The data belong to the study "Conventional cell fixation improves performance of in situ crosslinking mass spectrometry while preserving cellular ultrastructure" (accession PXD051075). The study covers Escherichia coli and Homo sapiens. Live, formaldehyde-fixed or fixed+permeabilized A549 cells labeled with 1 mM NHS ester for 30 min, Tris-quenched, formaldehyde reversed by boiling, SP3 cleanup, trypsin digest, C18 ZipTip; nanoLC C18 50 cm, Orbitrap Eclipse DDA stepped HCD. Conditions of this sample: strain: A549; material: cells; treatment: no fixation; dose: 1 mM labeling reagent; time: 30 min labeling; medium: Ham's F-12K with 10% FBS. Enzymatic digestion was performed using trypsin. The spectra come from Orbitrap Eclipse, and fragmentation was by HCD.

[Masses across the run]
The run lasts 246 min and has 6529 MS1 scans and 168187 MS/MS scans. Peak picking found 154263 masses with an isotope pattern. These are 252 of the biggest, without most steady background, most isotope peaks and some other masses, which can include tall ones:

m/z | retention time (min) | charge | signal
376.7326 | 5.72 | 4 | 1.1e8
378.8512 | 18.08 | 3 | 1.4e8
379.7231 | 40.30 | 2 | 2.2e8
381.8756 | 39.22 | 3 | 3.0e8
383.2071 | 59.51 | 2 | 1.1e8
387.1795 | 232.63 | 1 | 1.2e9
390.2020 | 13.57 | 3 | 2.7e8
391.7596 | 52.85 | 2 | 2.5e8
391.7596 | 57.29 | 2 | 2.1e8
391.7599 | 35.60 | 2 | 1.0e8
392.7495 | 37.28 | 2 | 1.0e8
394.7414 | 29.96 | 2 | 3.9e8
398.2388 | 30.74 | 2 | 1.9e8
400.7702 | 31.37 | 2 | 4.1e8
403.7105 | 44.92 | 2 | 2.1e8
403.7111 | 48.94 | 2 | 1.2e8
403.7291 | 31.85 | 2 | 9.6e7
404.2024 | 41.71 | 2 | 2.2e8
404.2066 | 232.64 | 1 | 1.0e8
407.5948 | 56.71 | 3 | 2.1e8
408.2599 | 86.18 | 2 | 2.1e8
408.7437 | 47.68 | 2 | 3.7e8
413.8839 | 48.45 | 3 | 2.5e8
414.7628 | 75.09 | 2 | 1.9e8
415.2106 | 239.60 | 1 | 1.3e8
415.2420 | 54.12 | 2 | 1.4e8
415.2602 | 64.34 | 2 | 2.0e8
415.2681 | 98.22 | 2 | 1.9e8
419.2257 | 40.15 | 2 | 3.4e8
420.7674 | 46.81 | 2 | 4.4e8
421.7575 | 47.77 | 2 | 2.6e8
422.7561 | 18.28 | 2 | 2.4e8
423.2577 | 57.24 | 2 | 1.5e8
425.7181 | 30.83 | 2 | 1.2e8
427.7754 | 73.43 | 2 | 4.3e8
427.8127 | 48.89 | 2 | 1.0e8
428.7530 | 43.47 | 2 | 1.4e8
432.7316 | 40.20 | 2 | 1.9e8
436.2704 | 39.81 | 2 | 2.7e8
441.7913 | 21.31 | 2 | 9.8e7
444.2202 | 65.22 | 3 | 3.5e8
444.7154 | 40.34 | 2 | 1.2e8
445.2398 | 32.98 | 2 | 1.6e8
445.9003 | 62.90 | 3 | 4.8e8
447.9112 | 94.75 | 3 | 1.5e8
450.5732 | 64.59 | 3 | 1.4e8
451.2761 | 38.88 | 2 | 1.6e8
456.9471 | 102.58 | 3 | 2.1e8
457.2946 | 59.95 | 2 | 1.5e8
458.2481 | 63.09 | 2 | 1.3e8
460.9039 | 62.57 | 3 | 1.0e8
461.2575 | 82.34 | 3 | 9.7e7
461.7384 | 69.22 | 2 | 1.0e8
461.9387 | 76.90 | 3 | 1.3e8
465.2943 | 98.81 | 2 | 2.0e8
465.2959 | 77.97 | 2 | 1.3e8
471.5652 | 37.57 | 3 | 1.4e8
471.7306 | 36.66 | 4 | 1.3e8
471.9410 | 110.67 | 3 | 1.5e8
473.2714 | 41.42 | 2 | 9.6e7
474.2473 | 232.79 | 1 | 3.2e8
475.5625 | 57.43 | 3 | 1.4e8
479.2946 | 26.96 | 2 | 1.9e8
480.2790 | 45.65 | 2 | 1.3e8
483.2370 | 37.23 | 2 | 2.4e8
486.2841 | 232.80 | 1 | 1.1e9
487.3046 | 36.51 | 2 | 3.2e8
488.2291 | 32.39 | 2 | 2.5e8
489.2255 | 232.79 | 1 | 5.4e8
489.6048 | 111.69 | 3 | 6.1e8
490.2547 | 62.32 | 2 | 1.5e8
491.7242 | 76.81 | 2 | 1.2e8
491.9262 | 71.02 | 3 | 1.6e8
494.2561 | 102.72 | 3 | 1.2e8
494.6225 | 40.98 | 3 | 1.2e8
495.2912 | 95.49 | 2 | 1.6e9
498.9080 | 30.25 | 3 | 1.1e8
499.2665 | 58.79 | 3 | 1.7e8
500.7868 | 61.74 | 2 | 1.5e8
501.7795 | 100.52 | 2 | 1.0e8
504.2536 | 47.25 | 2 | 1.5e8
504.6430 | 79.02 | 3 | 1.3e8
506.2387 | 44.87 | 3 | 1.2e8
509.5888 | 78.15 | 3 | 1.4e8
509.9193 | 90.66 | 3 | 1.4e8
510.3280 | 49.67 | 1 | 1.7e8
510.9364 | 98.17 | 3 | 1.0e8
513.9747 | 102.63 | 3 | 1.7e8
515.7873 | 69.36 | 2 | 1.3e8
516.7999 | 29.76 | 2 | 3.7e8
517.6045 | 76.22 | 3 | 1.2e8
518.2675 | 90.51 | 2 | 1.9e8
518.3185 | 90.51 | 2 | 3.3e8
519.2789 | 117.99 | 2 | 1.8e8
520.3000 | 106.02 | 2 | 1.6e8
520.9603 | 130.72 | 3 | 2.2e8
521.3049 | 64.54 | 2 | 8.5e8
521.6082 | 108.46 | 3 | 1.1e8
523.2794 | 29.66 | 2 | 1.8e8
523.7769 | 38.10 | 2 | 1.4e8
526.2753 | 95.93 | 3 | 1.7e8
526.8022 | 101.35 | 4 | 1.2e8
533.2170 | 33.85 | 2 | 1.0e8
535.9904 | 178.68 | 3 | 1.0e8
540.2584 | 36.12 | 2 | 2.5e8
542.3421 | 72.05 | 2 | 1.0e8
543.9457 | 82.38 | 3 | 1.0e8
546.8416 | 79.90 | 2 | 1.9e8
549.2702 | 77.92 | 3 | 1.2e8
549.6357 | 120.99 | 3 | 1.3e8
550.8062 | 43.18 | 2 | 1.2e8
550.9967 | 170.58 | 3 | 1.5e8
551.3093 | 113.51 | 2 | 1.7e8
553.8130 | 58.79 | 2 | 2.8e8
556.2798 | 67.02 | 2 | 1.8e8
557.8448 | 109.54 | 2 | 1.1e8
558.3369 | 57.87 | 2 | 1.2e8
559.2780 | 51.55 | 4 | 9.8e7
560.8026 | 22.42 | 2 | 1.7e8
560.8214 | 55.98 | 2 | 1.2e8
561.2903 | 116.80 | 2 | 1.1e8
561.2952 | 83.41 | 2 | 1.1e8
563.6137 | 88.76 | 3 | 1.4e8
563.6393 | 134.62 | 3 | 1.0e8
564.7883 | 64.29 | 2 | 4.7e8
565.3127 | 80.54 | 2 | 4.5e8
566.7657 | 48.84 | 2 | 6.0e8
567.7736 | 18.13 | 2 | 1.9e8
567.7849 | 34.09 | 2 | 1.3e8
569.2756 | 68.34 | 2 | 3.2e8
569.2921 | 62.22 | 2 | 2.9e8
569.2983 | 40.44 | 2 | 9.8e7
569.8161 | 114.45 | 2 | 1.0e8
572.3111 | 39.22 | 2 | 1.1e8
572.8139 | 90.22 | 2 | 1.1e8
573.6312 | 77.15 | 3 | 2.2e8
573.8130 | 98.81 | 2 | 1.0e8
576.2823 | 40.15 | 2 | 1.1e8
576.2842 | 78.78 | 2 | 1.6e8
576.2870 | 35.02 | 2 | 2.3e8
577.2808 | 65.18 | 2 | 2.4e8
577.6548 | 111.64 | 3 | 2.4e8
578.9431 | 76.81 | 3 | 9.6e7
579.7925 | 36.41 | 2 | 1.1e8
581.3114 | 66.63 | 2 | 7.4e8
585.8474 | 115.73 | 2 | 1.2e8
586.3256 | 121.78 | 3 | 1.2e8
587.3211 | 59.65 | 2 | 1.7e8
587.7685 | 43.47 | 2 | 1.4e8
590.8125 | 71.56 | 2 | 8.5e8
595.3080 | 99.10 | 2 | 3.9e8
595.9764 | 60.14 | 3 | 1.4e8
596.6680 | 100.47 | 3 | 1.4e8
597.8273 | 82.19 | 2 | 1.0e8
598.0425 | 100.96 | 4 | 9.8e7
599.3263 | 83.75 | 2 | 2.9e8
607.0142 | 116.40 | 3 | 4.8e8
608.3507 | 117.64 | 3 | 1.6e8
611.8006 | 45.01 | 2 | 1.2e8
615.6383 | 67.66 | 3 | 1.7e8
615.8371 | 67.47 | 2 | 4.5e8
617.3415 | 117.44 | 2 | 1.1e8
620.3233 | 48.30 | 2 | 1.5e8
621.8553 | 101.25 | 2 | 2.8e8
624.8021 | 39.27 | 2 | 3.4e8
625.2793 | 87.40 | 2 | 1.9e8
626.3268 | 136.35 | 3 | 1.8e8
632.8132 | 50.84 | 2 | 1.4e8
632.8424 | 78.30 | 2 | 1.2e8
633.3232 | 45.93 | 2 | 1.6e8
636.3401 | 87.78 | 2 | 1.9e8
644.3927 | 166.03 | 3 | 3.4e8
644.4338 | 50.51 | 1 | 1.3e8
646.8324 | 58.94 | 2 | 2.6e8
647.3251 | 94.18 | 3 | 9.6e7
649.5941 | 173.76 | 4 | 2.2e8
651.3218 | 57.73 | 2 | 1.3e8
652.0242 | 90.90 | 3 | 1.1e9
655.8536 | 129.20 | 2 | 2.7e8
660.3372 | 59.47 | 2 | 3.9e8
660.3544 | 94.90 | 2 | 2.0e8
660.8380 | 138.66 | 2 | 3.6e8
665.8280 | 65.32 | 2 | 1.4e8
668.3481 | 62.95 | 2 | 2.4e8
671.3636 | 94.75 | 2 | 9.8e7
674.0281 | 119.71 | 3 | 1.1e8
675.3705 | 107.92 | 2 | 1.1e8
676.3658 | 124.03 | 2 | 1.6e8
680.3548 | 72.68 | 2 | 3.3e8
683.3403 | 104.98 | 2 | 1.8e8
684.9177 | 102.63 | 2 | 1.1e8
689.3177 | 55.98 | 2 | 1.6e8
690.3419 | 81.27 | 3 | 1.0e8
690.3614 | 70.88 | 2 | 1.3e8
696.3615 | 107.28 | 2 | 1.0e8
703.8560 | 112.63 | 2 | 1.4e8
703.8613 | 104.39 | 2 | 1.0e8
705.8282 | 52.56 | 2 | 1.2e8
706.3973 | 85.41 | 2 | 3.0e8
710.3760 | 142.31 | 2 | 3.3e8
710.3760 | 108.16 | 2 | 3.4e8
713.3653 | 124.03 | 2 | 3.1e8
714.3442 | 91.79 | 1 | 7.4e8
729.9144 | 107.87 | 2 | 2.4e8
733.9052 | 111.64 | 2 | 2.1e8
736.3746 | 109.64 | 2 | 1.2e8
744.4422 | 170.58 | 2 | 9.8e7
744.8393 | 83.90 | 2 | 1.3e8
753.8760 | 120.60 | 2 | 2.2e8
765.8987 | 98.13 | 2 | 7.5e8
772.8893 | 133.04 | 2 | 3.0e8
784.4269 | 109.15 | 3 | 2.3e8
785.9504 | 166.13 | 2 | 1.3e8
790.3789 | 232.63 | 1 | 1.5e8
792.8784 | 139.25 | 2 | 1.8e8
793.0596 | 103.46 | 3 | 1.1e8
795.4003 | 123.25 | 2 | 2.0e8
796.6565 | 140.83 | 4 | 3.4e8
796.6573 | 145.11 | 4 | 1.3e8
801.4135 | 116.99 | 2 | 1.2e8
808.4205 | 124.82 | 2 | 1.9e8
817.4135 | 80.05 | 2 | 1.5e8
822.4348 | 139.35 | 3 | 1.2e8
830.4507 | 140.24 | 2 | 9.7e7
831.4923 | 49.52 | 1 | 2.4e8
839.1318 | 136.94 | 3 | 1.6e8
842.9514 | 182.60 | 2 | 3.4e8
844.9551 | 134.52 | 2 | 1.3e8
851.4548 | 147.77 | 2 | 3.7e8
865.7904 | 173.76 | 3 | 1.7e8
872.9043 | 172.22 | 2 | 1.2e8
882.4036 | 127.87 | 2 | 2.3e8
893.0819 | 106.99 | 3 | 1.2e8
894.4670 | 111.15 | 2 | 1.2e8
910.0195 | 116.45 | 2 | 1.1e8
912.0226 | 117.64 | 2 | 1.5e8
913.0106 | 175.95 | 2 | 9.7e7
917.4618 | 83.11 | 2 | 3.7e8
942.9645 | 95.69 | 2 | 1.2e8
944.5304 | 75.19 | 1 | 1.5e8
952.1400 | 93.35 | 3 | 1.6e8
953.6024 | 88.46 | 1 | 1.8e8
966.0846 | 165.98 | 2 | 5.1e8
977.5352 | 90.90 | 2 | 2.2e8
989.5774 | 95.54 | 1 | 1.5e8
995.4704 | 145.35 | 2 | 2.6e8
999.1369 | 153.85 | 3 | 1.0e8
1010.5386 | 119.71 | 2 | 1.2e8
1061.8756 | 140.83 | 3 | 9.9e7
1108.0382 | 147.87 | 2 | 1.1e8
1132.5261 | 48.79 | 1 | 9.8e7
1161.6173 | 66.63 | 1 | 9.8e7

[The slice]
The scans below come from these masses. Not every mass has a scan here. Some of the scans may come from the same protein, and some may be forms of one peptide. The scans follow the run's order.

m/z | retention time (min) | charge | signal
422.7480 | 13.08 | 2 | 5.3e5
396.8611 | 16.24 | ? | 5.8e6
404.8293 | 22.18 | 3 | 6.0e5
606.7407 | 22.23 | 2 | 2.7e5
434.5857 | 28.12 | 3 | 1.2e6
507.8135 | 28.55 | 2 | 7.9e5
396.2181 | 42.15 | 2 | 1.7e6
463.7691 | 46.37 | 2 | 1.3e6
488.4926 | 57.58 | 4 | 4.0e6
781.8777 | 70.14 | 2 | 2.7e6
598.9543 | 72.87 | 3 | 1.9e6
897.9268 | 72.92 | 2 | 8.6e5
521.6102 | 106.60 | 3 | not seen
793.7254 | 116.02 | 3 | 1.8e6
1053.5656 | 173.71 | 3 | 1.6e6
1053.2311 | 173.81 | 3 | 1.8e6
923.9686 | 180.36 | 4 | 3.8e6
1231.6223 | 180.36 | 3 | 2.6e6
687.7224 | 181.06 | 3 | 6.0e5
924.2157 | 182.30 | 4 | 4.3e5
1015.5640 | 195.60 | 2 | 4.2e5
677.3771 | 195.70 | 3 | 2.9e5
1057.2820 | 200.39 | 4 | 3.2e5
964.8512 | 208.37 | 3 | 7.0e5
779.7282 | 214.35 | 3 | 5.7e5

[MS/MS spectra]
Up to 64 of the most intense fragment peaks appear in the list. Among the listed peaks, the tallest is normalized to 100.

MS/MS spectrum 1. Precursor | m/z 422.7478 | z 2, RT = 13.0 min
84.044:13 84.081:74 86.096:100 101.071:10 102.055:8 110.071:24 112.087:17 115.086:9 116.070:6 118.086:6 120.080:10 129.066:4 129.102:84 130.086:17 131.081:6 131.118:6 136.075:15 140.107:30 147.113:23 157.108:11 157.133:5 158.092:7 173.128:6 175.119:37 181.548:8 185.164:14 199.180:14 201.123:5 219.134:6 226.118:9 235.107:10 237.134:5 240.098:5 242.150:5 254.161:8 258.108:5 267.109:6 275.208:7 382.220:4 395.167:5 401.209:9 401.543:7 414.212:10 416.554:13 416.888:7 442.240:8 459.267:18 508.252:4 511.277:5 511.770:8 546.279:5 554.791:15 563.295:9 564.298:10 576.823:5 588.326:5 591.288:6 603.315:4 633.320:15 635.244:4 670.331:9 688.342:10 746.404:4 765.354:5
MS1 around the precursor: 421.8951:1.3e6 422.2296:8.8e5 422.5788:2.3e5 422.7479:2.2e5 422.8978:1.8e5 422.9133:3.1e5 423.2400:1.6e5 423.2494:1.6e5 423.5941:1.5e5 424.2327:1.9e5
Peak assignments: 118.09 = y1, 219.13 = y2, 442.24 = b4, 201.12 = y2-H2O, 84.04 = immonium Q-NH3, 84.08 = immonium K-NH3, 101.07 = immonium Q
Possible identities: {"KGQQK(+56.03)TV": "40%"}
Source protein: Histone H2A.Z (H2AZ1, P0C0S5), if the peptide is right

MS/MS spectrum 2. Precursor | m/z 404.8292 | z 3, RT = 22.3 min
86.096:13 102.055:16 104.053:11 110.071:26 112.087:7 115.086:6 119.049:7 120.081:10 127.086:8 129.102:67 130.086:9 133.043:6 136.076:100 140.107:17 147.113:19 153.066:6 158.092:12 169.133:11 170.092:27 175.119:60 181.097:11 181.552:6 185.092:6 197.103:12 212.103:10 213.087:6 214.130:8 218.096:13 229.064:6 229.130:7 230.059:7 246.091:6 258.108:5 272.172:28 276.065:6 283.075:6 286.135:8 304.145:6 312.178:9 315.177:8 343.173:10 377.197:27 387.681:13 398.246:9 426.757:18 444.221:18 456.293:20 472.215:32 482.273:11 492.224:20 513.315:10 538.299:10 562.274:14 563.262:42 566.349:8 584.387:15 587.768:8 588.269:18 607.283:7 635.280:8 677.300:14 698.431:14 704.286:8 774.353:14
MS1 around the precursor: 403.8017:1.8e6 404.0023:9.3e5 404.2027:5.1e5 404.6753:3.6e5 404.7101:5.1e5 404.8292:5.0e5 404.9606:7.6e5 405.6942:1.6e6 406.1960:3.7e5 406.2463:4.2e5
Peak assignments: 175.12 = y1, 312.18 = y2, 562.27 = y4, 677.30 = y5, 774.35 = y6, 387.68 = y6 2+, 158.09 = y1-NH3, 110.07 = immonium H, 112.09 = immonium R-NH3, 133.04 = immonium C(cam), 136.08 = immonium Y
Possible identities: {"YC(+57.02)DPDSYHR": "99%"}
Source protein: Splicing factor U2AF 65 kDa subunit (U2AF2, P26368)

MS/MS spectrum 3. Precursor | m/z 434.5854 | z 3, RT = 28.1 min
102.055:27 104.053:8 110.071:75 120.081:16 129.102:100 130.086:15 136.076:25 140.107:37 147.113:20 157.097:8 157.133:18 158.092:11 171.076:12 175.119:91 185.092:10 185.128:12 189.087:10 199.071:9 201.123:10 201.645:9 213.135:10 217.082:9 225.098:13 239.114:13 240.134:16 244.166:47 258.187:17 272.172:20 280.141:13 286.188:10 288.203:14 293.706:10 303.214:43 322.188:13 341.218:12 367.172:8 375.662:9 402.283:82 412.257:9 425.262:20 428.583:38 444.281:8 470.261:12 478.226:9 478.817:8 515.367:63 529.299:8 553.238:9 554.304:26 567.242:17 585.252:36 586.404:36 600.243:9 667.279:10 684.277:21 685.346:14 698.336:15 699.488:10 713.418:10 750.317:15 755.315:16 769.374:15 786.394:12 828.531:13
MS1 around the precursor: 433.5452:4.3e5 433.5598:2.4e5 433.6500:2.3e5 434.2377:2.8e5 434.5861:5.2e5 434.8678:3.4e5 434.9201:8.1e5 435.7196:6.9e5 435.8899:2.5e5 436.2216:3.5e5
Peak assignments: 175.12 = y1, 303.21 = y2, 402.28 = y3, 201.65 = y3 2+, 515.37 = y4, 258.19 = y4 2+, 586.40 = y5, 293.71 = y5 2+, 699.49 = y6, 828.53 = y7, 478.82 = y8 2+, 217.08 = b2, 158.09 = y1-NH3, 286.19 = y2-NH3, 199.07 = b2-H2O, 585.25 = b5-H2O, 698.34 = b6-H2O, 769.37 = b7-H2O, 102.06 = a1, 189.09 = a2, 428.58 = precursor-H2O 3+, 157.13 = int(LA-CO), 185.13 = int(LA)
Possible identities: {"ESEKELALVKR": "99%"}
Source protein: Cation-dependent mannose-6-phosphate receptor (M6PR, P20645)

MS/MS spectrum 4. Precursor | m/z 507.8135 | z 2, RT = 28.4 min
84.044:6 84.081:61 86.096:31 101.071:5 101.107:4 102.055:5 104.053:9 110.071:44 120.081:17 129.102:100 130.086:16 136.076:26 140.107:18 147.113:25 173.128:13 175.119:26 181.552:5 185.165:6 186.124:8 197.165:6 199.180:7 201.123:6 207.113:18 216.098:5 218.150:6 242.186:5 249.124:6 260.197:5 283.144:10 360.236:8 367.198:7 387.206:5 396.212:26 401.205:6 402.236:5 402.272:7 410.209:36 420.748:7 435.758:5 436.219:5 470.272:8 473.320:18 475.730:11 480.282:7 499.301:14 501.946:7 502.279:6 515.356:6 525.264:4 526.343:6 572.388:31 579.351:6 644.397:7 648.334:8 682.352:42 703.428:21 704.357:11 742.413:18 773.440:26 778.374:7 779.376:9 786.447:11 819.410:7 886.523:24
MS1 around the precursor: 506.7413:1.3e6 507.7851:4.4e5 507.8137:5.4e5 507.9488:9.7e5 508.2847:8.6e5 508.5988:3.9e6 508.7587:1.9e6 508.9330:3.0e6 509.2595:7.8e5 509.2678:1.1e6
Peak assignments: 147.11 = y1, 218.15 = y2, 402.27 = y3, 515.36 = y4, 644.40 = y5, 773.44 = y6, 886.52 = y7, 242.19 = b2, 129.10 = y1-H2O, 130.09 = y1-NH3, 201.12 = y2-NH3, 101.11 = a1, 499.30 = precursor-NH3 2+, 84.04 = immonium E-H2O, 84.08 = immonium K-NH3, 86.10 = immonium L/I, 102.06 = immonium E
Possible identities: {"KLEELK(+56.03)AK": "90%"}
Source protein: Translation machinery-associated protein 7 (TMA7, Q9Y2S6) (or a close relative)

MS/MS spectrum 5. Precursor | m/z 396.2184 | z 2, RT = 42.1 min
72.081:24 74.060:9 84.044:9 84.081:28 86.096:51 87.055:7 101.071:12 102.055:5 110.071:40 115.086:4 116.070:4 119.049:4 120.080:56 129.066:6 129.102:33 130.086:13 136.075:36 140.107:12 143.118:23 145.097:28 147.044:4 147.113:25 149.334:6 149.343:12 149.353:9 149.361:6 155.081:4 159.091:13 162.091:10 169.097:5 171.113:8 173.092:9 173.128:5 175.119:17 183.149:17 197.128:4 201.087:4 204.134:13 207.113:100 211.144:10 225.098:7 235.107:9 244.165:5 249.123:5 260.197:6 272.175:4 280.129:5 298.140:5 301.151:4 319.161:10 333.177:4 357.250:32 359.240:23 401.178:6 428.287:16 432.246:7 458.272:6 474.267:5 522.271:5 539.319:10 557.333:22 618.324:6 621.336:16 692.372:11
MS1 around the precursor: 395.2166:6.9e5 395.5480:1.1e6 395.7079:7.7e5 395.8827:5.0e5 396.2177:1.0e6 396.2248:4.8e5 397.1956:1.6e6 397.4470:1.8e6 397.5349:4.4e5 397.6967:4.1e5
Peak assignments: 147.11 = y1, 260.20 = y2, 357.25 = y3, 428.29 = y4, 557.33 = y5, 235.11 = b2, 129.10 = y1-H2O, 130.09 = y1-NH3, 539.32 = y5-H2O, 207.11 = a2, 280.13 = int(EAP-H2O), 298.14 = int(EAP), 84.04 = immonium E-H2O, 84.08 = immonium K-NH3, 86.10 = immonium L/I, 102.06 = immonium E, 120.08 = immonium F
Possible identities: {"SFEAPIK": "99%"}
Source protein: Signal peptide peptidase (HM13, Q8TCT9)

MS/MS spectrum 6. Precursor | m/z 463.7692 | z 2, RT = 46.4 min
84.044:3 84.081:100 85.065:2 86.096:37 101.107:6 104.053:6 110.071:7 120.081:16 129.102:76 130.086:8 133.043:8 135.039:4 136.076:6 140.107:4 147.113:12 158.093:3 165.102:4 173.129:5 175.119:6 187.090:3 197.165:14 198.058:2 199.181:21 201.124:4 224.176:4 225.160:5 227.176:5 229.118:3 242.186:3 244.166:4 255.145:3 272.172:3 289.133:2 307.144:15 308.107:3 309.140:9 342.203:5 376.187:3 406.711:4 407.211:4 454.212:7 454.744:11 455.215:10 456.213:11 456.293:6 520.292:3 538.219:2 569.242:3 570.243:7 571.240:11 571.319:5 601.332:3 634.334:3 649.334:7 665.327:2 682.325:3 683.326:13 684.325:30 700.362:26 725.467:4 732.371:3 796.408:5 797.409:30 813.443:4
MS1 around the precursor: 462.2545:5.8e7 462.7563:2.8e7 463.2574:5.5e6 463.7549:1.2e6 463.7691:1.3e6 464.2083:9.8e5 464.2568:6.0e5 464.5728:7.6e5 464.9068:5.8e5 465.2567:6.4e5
Peak assignments: 175.12 = y1, 272.17 = y2, 456.29 = y3, 571.32 = y4, 700.36 = y5, 813.44 = y6, 227.18 = b2, 158.09 = y1-NH3, 255.15 = y2-NH3, 199.18 = a2, 84.04 = immonium E-H2O, 86.10 = immonium L/I
Possible identities: {"LIEDK(+56.03)PR": "75%"}
Source protein: Serine/arginine-rich splicing factor 6 (SRSF6, Q13247), if the peptide is right

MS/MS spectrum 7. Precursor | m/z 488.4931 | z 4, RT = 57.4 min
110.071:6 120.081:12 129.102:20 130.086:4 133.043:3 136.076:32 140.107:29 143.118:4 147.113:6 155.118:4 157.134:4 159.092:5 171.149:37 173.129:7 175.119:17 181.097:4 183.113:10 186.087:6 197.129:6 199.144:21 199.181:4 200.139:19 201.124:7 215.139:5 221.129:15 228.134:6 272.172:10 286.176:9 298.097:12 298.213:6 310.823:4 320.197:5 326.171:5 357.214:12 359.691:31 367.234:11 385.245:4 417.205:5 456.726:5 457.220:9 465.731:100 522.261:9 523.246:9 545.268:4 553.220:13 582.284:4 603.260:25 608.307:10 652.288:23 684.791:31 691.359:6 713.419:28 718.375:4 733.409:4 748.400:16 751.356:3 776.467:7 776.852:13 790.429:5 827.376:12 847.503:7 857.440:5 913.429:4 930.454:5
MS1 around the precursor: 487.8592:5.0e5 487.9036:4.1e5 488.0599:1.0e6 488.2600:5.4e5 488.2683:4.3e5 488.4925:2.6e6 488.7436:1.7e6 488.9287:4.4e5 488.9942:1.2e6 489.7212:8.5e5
Peak assignments: 175.12 = y1, 718.38 = y5, 359.69 = y5 2+, 417.21 = y6 2+, 930.45 = y7, 465.73 = y7 2+, 310.82 = y7 3+, 523.25 = y8 2+, 603.26 = y9 2+, 684.79 = y10 2+, 776.85 = y11 2+, 827.38 = y12 2+, 199.14 = b2, 298.21 = b3, 913.43 = y7-NH3, 456.73 = y7-H2O 2+, 457.22 = y7-NH3 2+, 171.15 = a2, 173.13 = int(VT-CO), 183.11 = int(VT-H2O), 201.12 = int(VT), 286.18 = int(TK(+56.03)), 367.23 = int(VTK(+56.03)-H2O), 385.25 = int(VTK(+56.03)), 110.07 = immonium H, 133.04 = immonium C(cam), 136.08 = immonium Y
Possible identities: {"VVVTK(+56.03)YC(+57.02)DPDSYHRR": "90%"}
Source protein: Splicing factor U2AF 65 kDa subunit (U2AF2, P26368)

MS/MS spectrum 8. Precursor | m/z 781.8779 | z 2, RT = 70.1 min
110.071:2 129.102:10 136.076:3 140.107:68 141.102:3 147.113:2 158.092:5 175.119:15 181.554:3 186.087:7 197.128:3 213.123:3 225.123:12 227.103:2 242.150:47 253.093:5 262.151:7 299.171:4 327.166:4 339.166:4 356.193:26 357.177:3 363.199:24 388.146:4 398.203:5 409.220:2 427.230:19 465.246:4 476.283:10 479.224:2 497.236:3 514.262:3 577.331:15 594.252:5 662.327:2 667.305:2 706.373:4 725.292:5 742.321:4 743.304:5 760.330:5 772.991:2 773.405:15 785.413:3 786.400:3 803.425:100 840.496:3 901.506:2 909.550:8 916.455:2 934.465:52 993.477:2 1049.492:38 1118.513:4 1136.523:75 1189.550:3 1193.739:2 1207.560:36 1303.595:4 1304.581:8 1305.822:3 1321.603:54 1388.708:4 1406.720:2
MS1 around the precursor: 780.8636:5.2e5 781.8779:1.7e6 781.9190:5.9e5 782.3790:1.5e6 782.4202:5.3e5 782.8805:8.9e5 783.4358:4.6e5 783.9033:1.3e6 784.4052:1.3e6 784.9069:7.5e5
Peak assignments: 175.12 = y1, 262.15 = y2, 363.20 = y3, 476.28 = y4, 577.33 = y5, 706.37 = y6, 803.43 = y7, 934.47 = y8, 1049.49 = y9, 1136.52 = y10, 1207.56 = y11, 1321.60 = y12, 242.15 = b2, 356.19 = b3, 427.23 = b4, 514.26 = b5, 760.33 = b7, 158.09 = y1-NH3, 785.41 = y7-H2O, 786.40 = y7-NH3, 916.46 = y8-H2O, 1118.51 = y10-H2O, 1189.55 = y11-H2O, 1303.60 = y12-H2O, 1304.58 = y12-NH3, 225.12 = b2-NH3, 339.17 = b3-NH3, 409.22 = b4-H2O, 497.24 = b5-NH3, 742.32 = b7-H2O, 743.30 = b7-NH3, 186.09 = int(NA), 227.10 = int(PE), 299.17 = int(K(+56.03)N), 388.15 = int(NASD)
Possible identities: {"GK(+56.03)NASDMPETITSR": "90%"}
Source protein: Signal peptide peptidase (HM13, Q8TCT9)

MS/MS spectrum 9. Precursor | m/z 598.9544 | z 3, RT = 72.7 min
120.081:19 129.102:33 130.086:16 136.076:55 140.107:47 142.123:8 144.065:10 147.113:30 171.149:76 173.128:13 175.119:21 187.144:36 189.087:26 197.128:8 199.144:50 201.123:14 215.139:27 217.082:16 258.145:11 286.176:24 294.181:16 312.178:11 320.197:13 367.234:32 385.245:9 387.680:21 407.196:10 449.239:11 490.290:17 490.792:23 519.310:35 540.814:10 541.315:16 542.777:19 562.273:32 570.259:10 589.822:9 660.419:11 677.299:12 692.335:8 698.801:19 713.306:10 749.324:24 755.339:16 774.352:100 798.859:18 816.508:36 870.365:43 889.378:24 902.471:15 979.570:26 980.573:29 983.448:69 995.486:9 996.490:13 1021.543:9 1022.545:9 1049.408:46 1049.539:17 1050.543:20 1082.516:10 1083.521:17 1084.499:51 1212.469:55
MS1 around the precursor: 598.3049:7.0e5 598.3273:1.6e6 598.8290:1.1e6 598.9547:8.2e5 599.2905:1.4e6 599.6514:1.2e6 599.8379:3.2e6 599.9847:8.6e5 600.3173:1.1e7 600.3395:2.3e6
Compared with scan 7, the neutral mass is about 156.10 Da lighter. The peaks in common include that scan's b2 and y1. Shifted by that mass, divided by the ion's charge: scan 7's y5 to 562.27 (y4 here), y7 to 774.35 (y6 here), y7 2+ to 387.68 (y6 2+ here), y11 2+ to 698.80 (y10 2+ here), y12 2+ to 749.32 (y11 2+ here).
Peak assignments: 175.12 = y1, 312.18 = y2, 562.27 = y4, 677.30 = y5, 774.35 = y6, 387.68 = y6 2+, 889.38 = y7, 1049.41 = y8, 1212.47 = y9, 698.80 = y10 2+, 749.32 = y11 2+, 798.86 = y12 2+, 199.14 = b2, 171.15 = a2, 367.23 = int(VTK(+56.03)-H2O), 385.25 = int(VTK(+56.03)), 449.24 = int(TK(+56.03)Y), 136.08 = immonium Y
Possible identities: {"VVVTK(+56.03)YC(+57.02)DPDSYHR": "90%"}
Source protein: Splicing factor U2AF 65 kDa subunit (U2AF2, P26368)

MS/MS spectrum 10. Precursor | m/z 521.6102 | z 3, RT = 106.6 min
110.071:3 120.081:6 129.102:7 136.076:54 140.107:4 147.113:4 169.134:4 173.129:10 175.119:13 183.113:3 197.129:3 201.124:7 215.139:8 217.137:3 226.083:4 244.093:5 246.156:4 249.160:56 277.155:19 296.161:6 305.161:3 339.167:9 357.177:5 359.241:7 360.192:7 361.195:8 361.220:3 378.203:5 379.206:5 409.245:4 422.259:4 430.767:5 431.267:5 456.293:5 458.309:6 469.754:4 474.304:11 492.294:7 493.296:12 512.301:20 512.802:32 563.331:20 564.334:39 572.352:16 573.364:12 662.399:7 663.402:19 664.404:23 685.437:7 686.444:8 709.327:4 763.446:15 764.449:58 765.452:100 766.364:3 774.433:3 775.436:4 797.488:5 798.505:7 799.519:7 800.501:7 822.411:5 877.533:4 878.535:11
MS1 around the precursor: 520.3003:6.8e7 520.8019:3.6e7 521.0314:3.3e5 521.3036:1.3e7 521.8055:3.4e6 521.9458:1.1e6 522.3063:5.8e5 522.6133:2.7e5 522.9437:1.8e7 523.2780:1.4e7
Peak assignments: 175.12 = y1, 709.33 = y6, 822.41 = y7, 120.08 = immonium F
Possible identities: {"LGLN(+0.98)DKVLFDNTGR": "25%"}
Source protein: AP-1 complex subunit mu-1 (AP1M1, Q9BXS5), if the peptide is right

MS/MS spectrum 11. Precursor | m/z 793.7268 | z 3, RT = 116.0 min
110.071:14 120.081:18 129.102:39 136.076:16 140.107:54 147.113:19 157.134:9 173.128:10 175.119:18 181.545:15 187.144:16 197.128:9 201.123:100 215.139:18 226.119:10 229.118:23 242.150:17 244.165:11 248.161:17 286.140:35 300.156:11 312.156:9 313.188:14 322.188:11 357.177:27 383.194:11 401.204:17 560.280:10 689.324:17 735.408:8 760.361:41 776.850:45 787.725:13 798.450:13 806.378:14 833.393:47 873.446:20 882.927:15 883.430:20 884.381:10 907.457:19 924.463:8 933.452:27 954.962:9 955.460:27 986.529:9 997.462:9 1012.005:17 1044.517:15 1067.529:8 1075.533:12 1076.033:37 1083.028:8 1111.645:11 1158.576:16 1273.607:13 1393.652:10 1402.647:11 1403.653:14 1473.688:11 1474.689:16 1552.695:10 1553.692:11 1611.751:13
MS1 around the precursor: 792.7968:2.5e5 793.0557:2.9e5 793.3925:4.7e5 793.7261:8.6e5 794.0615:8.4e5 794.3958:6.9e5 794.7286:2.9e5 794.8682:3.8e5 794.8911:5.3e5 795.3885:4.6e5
Peak assignments: 147.11 = y1, 248.16 = y2, 735.41 = y6, 907.46 = y8, 1044.52 = y9, 1552.70 = y14, 776.85 = y14 2+, 833.39 = y15 2+, 882.93 = y16 2+, 933.45 = y17 2+, 1083.03 = y19 2+, 215.14 = b2, 129.10 = y1-H2O, 197.13 = b2-H2O, 312.16 = b3-H2O, 187.14 = a2, 787.73 = precursor-H2O 3+, 383.19 = int(TDK(+56.03)-H2O), 401.20 = int(TDK(+56.03)), 110.07 = immonium H, 120.08 = immonium F, 883.43 = y16 2+ isotope, 1553.69 = y14 isotope
Possible identities: {"LTDK(+56.03)TVIGC(+57.02)SGFHGDC(+57.02)LTLTK": "90%"}
Source protein: Proteasome subunit beta type-1 (PSMB1, P20618)

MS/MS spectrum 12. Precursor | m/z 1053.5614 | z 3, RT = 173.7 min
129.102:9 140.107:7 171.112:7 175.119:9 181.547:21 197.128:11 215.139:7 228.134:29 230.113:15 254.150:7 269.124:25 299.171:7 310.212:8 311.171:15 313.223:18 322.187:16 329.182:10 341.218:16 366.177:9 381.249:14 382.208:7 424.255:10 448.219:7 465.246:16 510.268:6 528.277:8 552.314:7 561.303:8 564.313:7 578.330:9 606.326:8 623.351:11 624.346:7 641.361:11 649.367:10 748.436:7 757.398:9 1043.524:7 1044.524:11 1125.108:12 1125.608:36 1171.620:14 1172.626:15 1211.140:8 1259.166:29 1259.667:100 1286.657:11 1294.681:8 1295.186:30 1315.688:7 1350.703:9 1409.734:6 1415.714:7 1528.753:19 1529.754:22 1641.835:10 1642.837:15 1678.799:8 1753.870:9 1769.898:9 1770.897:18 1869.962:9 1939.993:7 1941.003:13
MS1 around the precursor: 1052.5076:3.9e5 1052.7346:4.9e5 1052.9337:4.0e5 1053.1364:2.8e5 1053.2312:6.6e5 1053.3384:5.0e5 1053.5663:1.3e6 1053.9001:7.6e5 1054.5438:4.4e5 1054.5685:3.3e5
Peak assignments: 175.12 = y1, 322.19 = y2, 564.31 = y4, 465.25 = y7 2+, 1043.52 = y8, 1171.62 = y9, 1286.66 = y10, 1529.75 = y12, 1642.84 = y13, 1770.90 = y14, 1869.96 = y15, 1941.00 = y16, 1125.61 = y19 2+, 1211.14 = y21 2+, 1259.67 = y22 2+, 1295.19 = y23 2+, 1409.73 = y25 2+, 171.11 = b2, 228.13 = b3, 341.22 = b4, 641.36 = b7, 1753.87 = y14-NH3, 1350.70 = y24-NH3 2+, 424.26 = b5-H2O, 552.31 = b6-H2O, 623.35 = b7-H2O, 624.35 = b7-NH3, 313.22 = a4, 197.13 = int(PV), 215.14 = int(LT), 230.11 = int(TQ), 269.12 = int(PGN), 299.17 = int(AVQ), 310.21 = int(PVL), 311.17 = int(NPV), 329.18 = int(GGLT), 366.18 = int(PGNP), 381.25 = int(PVLA), 578.33 = int(PGNPVL), 1172.63 = y9 isotope
Possible identities: {"LGGLTQAPGNPVLAVQIN(+0.98)QDKNFAFLEFR": "40%", "LGGLTQAPGNPVLAVQINQ(+0.98)DKNFAFLEFR": "35%", "LGGLTQAPGNPVLAVQINQDKN(+0.98)FAFLEFR": "15%"}
The site of the modification is ambiguous.
Source protein: Splicing factor U2AF 65 kDa subunit (U2AF2, P26368)

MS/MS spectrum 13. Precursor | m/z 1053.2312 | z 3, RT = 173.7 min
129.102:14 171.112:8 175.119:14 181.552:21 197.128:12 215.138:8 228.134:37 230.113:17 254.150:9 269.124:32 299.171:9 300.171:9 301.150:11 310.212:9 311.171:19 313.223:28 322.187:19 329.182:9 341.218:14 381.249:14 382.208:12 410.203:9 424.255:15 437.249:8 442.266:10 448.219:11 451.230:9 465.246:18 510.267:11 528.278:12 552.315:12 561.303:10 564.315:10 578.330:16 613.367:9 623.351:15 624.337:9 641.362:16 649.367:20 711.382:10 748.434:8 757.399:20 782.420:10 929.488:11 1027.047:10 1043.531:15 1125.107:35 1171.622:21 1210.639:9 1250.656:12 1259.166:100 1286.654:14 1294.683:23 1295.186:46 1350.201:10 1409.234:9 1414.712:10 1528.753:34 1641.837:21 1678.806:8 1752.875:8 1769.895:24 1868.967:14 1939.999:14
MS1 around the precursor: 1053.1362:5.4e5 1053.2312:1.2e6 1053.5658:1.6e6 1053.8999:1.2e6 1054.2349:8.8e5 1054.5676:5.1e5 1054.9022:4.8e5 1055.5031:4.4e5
Peak assignments: 175.12 = y1, 322.19 = y2, 451.23 = y3, 564.32 = y4, 711.38 = y5, 782.42 = y6, 929.49 = y7, 465.25 = y7 2+, 1043.53 = y8, 1171.62 = y9, 1286.65 = y10, 1414.71 = y11, 1528.75 = y12, 1641.84 = y13, 1769.90 = y14, 1868.97 = y15, 1940.00 = y16, 1027.05 = y17 2+, 1125.11 = y19 2+, 1210.64 = y21 2+, 1259.17 = y22 2+, 1294.68 = y23 2+, 1409.23 = y25 2+, 171.11 = b2, 228.13 = b3, 341.22 = b4, 442.27 = b5, 641.36 = b7, 1752.88 = y14-NH3, 1250.66 = y22-NH3 2+, 1350.20 = y24-NH3 2+, 424.26 = b5-H2O, 552.32 = b6-H2O, 623.35 = b7-H2O, 624.34 = b7-NH3, 313.22 = a4, 613.37 = a7, 197.13 = int(PV), 215.14 = int(LT), 230.11 = int(TQ), 269.12 = int(PGN), 299.17 = int(AVQ), 301.15 = int(TQA), 310.21 = int(PVL), 311.17 = int(NPV), 329.18 = int(GGLT), 381.25 = int(PVLA), 578.33 = int(PGNPVL), 1295.19 = y23 2+ isotope
Possible identities: {"LGGLTQAPGNPVLAVQINQDKNFAFLEFR": "99%"}
Source protein: Splicing factor U2AF 65 kDa subunit (U2AF2, P26368)

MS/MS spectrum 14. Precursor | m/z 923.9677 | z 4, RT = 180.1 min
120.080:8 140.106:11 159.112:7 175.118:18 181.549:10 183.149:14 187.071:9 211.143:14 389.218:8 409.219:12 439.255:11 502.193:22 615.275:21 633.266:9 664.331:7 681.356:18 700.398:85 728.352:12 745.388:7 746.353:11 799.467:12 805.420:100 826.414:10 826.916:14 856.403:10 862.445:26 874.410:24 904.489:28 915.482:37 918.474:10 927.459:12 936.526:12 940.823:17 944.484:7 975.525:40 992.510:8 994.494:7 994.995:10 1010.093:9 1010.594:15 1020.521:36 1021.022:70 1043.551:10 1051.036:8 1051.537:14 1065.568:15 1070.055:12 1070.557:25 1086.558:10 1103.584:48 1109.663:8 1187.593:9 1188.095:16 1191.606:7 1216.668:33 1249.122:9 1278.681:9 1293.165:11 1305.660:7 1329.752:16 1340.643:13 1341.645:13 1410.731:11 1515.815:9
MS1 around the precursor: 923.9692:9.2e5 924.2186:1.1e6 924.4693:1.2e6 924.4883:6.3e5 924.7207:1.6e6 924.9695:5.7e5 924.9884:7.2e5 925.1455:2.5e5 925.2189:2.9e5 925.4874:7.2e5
Peak assignments: 175.12 = y1, 700.40 = y6, 799.47 = y7, 936.53 = y8, 1065.57 = y9, 1278.68 = y11, 826.41 = y14 2+, 918.47 = y15 2+, 1020.52 = y17 2+, 1070.06 = y18 2+, 633.27 = b8, 746.35 = b9, 874.41 = b10, 856.40 = b10-H2O, 389.22 = int(GFK(+56.03)), 439.26 = int(PLLD), 681.36 = int(PLLDNQ), 120.08 = immonium F, 826.92 = y14 2+ isotope, 1021.02 = y17 2+ isotope, 1070.56 = y18 2+ isotope
Possible identities: {"AGGSASAMLQPLLDNQVGFK(+56.03)NMQNVEHVPLSLDR": "40%"}
Source protein: Proteasome subunit beta type-1 (PSMB1, P20618), if the peptide is right

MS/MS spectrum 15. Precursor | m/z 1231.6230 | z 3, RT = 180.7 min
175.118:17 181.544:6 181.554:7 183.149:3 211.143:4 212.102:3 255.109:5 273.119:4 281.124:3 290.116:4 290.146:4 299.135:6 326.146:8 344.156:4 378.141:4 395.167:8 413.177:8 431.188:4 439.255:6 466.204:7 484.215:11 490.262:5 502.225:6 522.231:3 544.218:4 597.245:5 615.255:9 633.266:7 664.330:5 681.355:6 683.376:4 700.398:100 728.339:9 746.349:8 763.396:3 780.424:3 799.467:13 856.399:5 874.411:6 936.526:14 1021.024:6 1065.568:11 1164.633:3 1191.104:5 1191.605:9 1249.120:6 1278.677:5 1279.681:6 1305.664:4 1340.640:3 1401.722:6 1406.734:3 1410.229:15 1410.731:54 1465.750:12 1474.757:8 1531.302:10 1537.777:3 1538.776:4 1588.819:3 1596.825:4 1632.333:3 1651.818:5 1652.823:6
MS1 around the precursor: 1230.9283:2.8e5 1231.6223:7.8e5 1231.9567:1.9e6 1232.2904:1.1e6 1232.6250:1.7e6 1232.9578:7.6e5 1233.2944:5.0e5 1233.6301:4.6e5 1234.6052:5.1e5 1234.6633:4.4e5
Peak assignments: 175.12 = y1, 290.15 = y2, 490.26 = y4, 700.40 = y6, 799.47 = y7, 936.53 = y8, 1065.57 = y9, 1164.63 = y10, 1278.68 = y11, 1406.73 = y12, 1537.78 = y13, 1651.82 = y14, 1191.10 = y20 2+, 1410.23 = y24 2+, 273.12 = b4, 344.16 = b5, 431.19 = b6, 502.23 = b7, 633.27 = b8, 746.35 = b9, 874.41 = b10, 683.38 = y6-NH3, 1401.72 = y24-NH3 2+, 1465.75 = y25-NH3 2+, 255.11 = b4-H2O, 326.15 = b5-H2O, 413.18 = b6-H2O, 484.22 = b7-H2O, 615.26 = b8-H2O, 728.34 = b9-H2O, 856.40 = b10-H2O, 183.15 = int(PL-CO), 211.14 = int(PL), 290.12 = int(SAM), 439.26 = int(PLLD), 681.36 = int(PLLDNQ), 1191.61 = y20 2+ isotope, 1279.68 = y11 isotope, 1538.78 = y13 isotope, 1652.82 = y14 isotope
Possible identities: {"AGGSASAMLQPLLDNQVGFK(+56.03)NMQNVEHVPLSLDR": "75%"}
Source protein: Proteasome subunit beta type-1 (PSMB1, P20618), if the peptide is right

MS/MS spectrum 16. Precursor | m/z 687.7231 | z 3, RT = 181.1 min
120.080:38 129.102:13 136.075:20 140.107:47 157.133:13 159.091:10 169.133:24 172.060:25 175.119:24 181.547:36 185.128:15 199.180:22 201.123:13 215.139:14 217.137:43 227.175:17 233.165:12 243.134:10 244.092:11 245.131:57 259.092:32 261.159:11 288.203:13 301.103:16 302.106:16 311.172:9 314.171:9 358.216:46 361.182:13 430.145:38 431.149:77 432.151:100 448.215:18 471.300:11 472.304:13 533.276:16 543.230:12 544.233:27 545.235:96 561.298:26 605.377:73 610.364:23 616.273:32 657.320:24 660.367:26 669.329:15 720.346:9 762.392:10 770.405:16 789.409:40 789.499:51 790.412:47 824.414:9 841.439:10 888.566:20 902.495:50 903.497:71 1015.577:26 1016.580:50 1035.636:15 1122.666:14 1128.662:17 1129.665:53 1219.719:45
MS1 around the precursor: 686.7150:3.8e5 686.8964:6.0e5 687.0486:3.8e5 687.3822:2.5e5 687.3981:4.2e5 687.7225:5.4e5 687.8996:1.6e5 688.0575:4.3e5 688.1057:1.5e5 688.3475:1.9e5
Peak assignments: 175.12 = y1, 288.20 = y2, 605.38 = y5, 789.50 = y6, 888.57 = y7, 1035.64 = y8, 1122.67 = y9, 1219.72 = y10, 610.36 = y10 2+, 185.13 = b2, 314.17 = b3, 657.32 = b6, 770.41 = b7, 841.44 = b8, 824.41 = b8-NH3, 157.13 = a2, 120.08 = immonium F
Possible identities: {"LAETQNIAPSFVK(+56.03)GFLLR as its M+1 isotope": "90%"}
Source protein: ATP-dependent zinc metalloprotease YME1L1 (YME1L1, Q96TA2)

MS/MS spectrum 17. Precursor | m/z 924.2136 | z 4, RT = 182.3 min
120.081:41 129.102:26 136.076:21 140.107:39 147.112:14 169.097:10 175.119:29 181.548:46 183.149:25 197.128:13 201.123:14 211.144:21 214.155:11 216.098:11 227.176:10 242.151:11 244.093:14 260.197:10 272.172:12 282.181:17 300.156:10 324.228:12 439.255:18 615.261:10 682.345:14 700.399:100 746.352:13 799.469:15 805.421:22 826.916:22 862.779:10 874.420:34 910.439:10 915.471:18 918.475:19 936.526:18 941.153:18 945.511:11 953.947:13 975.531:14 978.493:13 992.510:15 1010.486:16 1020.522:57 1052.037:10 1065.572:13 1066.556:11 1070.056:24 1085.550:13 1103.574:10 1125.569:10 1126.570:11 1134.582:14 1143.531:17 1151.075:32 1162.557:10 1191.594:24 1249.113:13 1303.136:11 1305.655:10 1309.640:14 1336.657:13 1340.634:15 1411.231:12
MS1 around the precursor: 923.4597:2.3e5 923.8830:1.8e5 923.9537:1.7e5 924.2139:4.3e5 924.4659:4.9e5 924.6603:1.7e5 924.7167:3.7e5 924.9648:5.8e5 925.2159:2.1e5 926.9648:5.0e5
Peak assignments: 175.12 = y1, 700.40 = y6, 799.47 = y7, 936.53 = y8, 1065.57 = y9, 992.51 = y16 2+, 1134.58 = y19 2+, 1191.59 = y20 2+, 1249.11 = y21 2+, 1305.66 = y22 2+, 746.35 = b9, 874.42 = b10, 1125.57 = y19-H2O 2+, 615.26 = b8-H2O, 216.10 = int(GSA), 324.23 = int(PLL), 439.26 = int(PLLD), 120.08 = immonium F
Possible identities: {"AGGSASAMLQPLLDNQVGFK(+57.02)NMQNVEHVPLSLDR": "25%", "AGGSASAMLQPLLDNQVGFKNM(+57.02)QNVEHVPLSLDR": "5%"}
The site of the modification is ambiguous.
Source protein: Proteasome subunit beta type-1 (PSMB1, P20618), if the peptide is right

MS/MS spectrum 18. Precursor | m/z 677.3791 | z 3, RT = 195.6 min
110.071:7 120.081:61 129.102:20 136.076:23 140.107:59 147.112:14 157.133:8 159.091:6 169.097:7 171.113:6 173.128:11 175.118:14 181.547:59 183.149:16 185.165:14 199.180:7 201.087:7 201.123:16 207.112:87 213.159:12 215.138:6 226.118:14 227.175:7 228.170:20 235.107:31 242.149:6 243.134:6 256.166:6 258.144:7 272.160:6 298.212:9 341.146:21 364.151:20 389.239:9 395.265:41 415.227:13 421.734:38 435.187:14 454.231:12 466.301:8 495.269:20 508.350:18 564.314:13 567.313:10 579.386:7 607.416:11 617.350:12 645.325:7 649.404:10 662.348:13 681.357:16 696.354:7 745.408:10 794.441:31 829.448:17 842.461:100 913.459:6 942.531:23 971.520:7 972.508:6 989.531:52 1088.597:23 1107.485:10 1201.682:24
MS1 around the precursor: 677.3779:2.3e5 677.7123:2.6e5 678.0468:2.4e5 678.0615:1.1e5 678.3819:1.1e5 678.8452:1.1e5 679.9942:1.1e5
Peak assignments: 147.11 = y1, 389.24 = y3, 617.35 = y5, 745.41 = y6, 842.46 = y7, 421.73 = y7 2+, 989.53 = y8, 495.27 = y8 2+, 1088.60 = y9, 1201.68 = y10, 235.11 = b2, 364.15 = b3, 435.19 = b4, 645.33 = b6, 829.45 = b7, 415.23 = b7 2+, 942.53 = b8, 129.10 = y1-H2O, 258.14 = y2-H2O, 971.52 = y8-H2O, 972.51 = y8-NH3, 207.11 = a2, 169.10 = int(AP), 185.17 = int(LV-CO), 199.18 = int(LL-CO), 201.09 = int(EA), 213.16 = int(LV), 215.14 = int(LE-CO), 226.12 = int(PQ), 227.18 = int(LL), 243.13 = int(LE), 298.21 = int(IK(+56.03)), 341.15 = int(PQD), 395.27 = int(PIK(+56.03)), 454.23 = int(PQDL), 466.30 = int(APIK(+56.03)), 508.35 = int(PIK(+56.03)L), 567.31 = int(PQDLL), 607.42 = int(PIK(+56.03)LV), 696.35 = int(PQDLLE), 120.08 = immonium F
Possible identities: {"SFEAPIK(+56.03)LVFPQDLLEK": "90%"}
Source protein: Signal peptide peptidase (HM13, Q8TCT9)

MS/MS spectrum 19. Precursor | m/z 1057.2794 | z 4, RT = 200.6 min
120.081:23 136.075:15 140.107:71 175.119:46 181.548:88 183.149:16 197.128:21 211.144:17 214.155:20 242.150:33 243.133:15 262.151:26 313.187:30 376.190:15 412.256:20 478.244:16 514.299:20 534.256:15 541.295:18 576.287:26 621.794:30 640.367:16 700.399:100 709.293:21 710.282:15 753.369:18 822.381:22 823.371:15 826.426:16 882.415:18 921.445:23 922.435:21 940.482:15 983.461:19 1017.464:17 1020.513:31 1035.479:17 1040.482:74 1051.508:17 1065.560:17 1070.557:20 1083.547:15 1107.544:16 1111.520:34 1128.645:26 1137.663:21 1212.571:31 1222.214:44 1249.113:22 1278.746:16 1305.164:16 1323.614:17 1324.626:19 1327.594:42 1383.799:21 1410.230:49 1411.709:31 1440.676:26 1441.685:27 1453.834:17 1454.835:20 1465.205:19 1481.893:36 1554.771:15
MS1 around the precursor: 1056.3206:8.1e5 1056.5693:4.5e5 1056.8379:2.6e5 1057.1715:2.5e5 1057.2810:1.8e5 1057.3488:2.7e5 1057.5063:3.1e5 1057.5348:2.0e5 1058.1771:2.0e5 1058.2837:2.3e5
Peak assignments: 175.12 = y1, 700.40 = y6, 1065.56 = y9, 826.43 = y14 2+, 1020.51 = y17 2+, 1305.16 = y22 2+, 1410.23 = y24 2+, 940.48 = y24 3+, 534.26 = b4, 1035.48 = b11, 983.46 = b27 3+, 1017.46 = b11-H2O, 313.19 = int(K(+56.03)AG), 120.08 = immonium F
Possible identities: {"DSFK(+56.03)AGGSASAMLQPLLDNQVGFK(+56.03)NMQNVEHVPLSLDR": "40%"}
Source protein: Proteasome subunit beta type-1 (PSMB1, P20618), if the peptide is right

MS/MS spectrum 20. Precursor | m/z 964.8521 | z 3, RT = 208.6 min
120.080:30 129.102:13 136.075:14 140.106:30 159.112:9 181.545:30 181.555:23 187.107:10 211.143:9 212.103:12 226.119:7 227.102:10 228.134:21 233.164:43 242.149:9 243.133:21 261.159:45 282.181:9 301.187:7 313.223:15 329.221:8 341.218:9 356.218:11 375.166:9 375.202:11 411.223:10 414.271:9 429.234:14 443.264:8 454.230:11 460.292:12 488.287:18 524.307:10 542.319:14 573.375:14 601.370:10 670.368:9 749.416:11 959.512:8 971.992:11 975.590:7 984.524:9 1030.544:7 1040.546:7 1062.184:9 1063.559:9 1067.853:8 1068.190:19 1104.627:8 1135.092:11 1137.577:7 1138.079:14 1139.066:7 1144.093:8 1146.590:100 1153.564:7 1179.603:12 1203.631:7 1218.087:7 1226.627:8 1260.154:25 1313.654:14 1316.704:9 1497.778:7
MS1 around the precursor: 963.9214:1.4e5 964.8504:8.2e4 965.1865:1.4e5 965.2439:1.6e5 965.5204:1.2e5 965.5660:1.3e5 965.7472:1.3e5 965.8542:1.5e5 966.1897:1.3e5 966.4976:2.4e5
Peak assignments: 414.27 = y4, 749.42 = y7, 975.59 = y9, 1104.63 = y10, 959.51 = y17 2+, 1146.59 = y20 2+, 1260.15 = y23 2+, 1316.70 = y24 2+, 261.16 = b2, 488.29 = b5, 601.37 = b6, 1203.63 = b11, 129.10 = y1-H2O, 1137.58 = y20-H2O 2+, 1138.08 = y20-NH3 2+, 1063.56 = b19-H2O 2+, 233.16 = a2, 460.29 = a5, 573.38 = a6, 211.14 = int(LP), 212.10 = int(PN), 228.13 = int(QV), 243.13 = int(EL), 341.22 = int(IGGL), 356.22 = int(ELL), 375.17 = int(PNY), 375.20 = int(FIGG), 120.08 = immonium F, 136.08 = immonium Y
Possible identities: {"LFIGGLPNYLN(+0.98)DDQVKELLTSFGPLK": "50%", "LFIGGLPN(+0.98)YLNDDQVKELLTSFGPLK": "30%"}
The site of the modification is ambiguous.
Source protein: Splicing factor U2AF 65 kDa subunit (U2AF2, P26368), if the peptide is right

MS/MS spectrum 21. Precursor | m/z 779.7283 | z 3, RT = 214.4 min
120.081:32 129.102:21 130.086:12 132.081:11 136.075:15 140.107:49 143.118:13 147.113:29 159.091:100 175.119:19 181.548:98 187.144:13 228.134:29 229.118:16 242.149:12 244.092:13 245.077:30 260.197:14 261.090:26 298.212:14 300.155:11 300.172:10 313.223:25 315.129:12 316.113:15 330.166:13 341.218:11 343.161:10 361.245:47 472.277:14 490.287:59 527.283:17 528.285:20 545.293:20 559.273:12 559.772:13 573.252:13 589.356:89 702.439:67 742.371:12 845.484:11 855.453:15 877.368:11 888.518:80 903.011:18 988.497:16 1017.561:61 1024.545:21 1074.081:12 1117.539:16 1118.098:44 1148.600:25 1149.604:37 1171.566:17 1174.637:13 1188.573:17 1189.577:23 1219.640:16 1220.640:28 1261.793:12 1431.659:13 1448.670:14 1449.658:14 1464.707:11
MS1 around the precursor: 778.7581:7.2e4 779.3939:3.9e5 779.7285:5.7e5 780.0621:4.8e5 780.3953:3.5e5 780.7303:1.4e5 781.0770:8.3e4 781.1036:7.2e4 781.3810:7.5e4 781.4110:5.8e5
Peak assignments: 147.11 = y1, 260.20 = y2, 361.25 = y3, 490.29 = y4, 589.36 = y5, 702.44 = y6, 888.52 = y7, 1017.56 = y8, 1148.60 = y9, 1219.64 = y10, 545.29 = b5, 988.50 = b10, 1117.54 = b11, 559.27 = b11 2+, 1188.57 = b12, 1448.67 = b14, 129.10 = y1-H2O, 130.09 = y1-NH3, 472.28 = y4-H2O, 343.16 = b4-H2O, 527.28 = b5-H2O, 742.37 = b8-H2O, 855.45 = b9-H2O, 229.12 = int(LD), 242.15 = int(K(+56.03)G), 245.08 = int(DE), 261.09 = int(ME), 300.17 = int(WL), 316.11 = int(DEA), 330.17 = int(VET), 528.29 = int(EWLV), 159.09 = immonium W, 559.77 = b11 2+ isotope, 1149.60 = y9 isotope, 1189.58 = b12 isotope, 1220.64 = y10 isotope
Possible identities: {"TSATK(+56.03)GTGLDEAMEWLVETLK as its M+1 isotope": "90%"}
Source protein: ADP-ribosylation factor-like protein 1 (ARL1, P40616)

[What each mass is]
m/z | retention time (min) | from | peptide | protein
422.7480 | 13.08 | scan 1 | KGQQK(+56.03)TV (only a guess) | H2AZ1, if the peptide is right
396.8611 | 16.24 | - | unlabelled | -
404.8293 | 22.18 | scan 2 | YC(+57.02)DPDSYHR | U2AF2
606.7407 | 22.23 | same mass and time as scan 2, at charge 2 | YC(+57.02)DPDSYHR | U2AF2
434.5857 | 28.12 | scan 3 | ESEKELALVKR | M6PR
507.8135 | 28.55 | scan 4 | KLEELK(+56.03)AK | TMA7 (or a close relative)
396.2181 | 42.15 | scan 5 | SFEAPIK | HM13
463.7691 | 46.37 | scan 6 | LIEDK(+56.03)PR (uncertain) | SRSF6, if the peptide is right
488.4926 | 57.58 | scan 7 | VVVTK(+56.03)YC(+57.02)DPDSYHRR | U2AF2
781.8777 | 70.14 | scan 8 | GK(+56.03)NASDMPETITSR | HM13
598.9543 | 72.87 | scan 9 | VVVTK(+56.03)YC(+57.02)DPDSYHR | U2AF2
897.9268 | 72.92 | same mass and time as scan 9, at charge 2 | VVVTK(+56.03)YC(+57.02)DPDSYHR | U2AF2
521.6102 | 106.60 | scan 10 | LGLN(+0.98)DKVLFDNTGR (only a guess) | AP1M1, if the peptide is right
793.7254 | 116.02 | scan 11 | LTDK(+56.03)TVIGC(+57.02)SGFHGDC(+57.02)LTLTK | PSMB1
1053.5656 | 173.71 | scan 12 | LGGLTQAPGNPVLAVQIN(+0.98)QDKNFAFLEFR (site uncertain) | U2AF2
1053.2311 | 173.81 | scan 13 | LGGLTQAPGNPVLAVQINQDKNFAFLEFR | U2AF2
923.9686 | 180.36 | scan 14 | AGGSASAMLQPLLDNQVGFK(+56.03)NMQNVEHVPLSLDR (only a guess) | PSMB1, if the peptide is right
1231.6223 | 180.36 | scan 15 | AGGSASAMLQPLLDNQVGFK(+56.03)NMQNVEHVPLSLDR (uncertain) | PSMB1, if the peptide is right
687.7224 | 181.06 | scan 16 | LAETQNIAPSFVK(+56.03)GFLLR as its M+1 isotope | YME1L1
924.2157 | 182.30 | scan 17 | AGGSASAMLQPLLDNQVGFK(+57.02)NMQNVEHVPLSLDR (only a guess) | PSMB1, if the peptide is right
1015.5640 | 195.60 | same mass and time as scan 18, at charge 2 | SFEAPIK(+56.03)LVFPQDLLEK | HM13
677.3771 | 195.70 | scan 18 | SFEAPIK(+56.03)LVFPQDLLEK | HM13
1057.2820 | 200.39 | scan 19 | DSFK(+56.03)AGGSASAMLQPLLDNQVGFK(+56.03)NMQNVEHVPLSLDR (only a guess) | PSMB1, if the peptide is right
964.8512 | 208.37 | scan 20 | LFIGGLPNYLN(+0.98)DDQVKELLTSFGPLK (only a guess) | U2AF2, if the peptide is right
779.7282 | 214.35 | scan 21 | TSATK(+56.03)GTGLDEAMEWLVETLK as its M+1 isotope | ARL1

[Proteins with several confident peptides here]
- Scans 2, 7, 9, 12 and 13: 4 peptides of Splicing factor U2AF 65 kDa subunit (U2AF2, P26368). These scans cover residues 175-203 and 458-472 of its 475 residues. Scan 20 may belong here too.
- Scans 5, 8 and 18: 3 peptides of Signal peptide peptidase (HM13, Q8TCT9). These scans cover residues 60-73 and 235-251 of its 377 residues.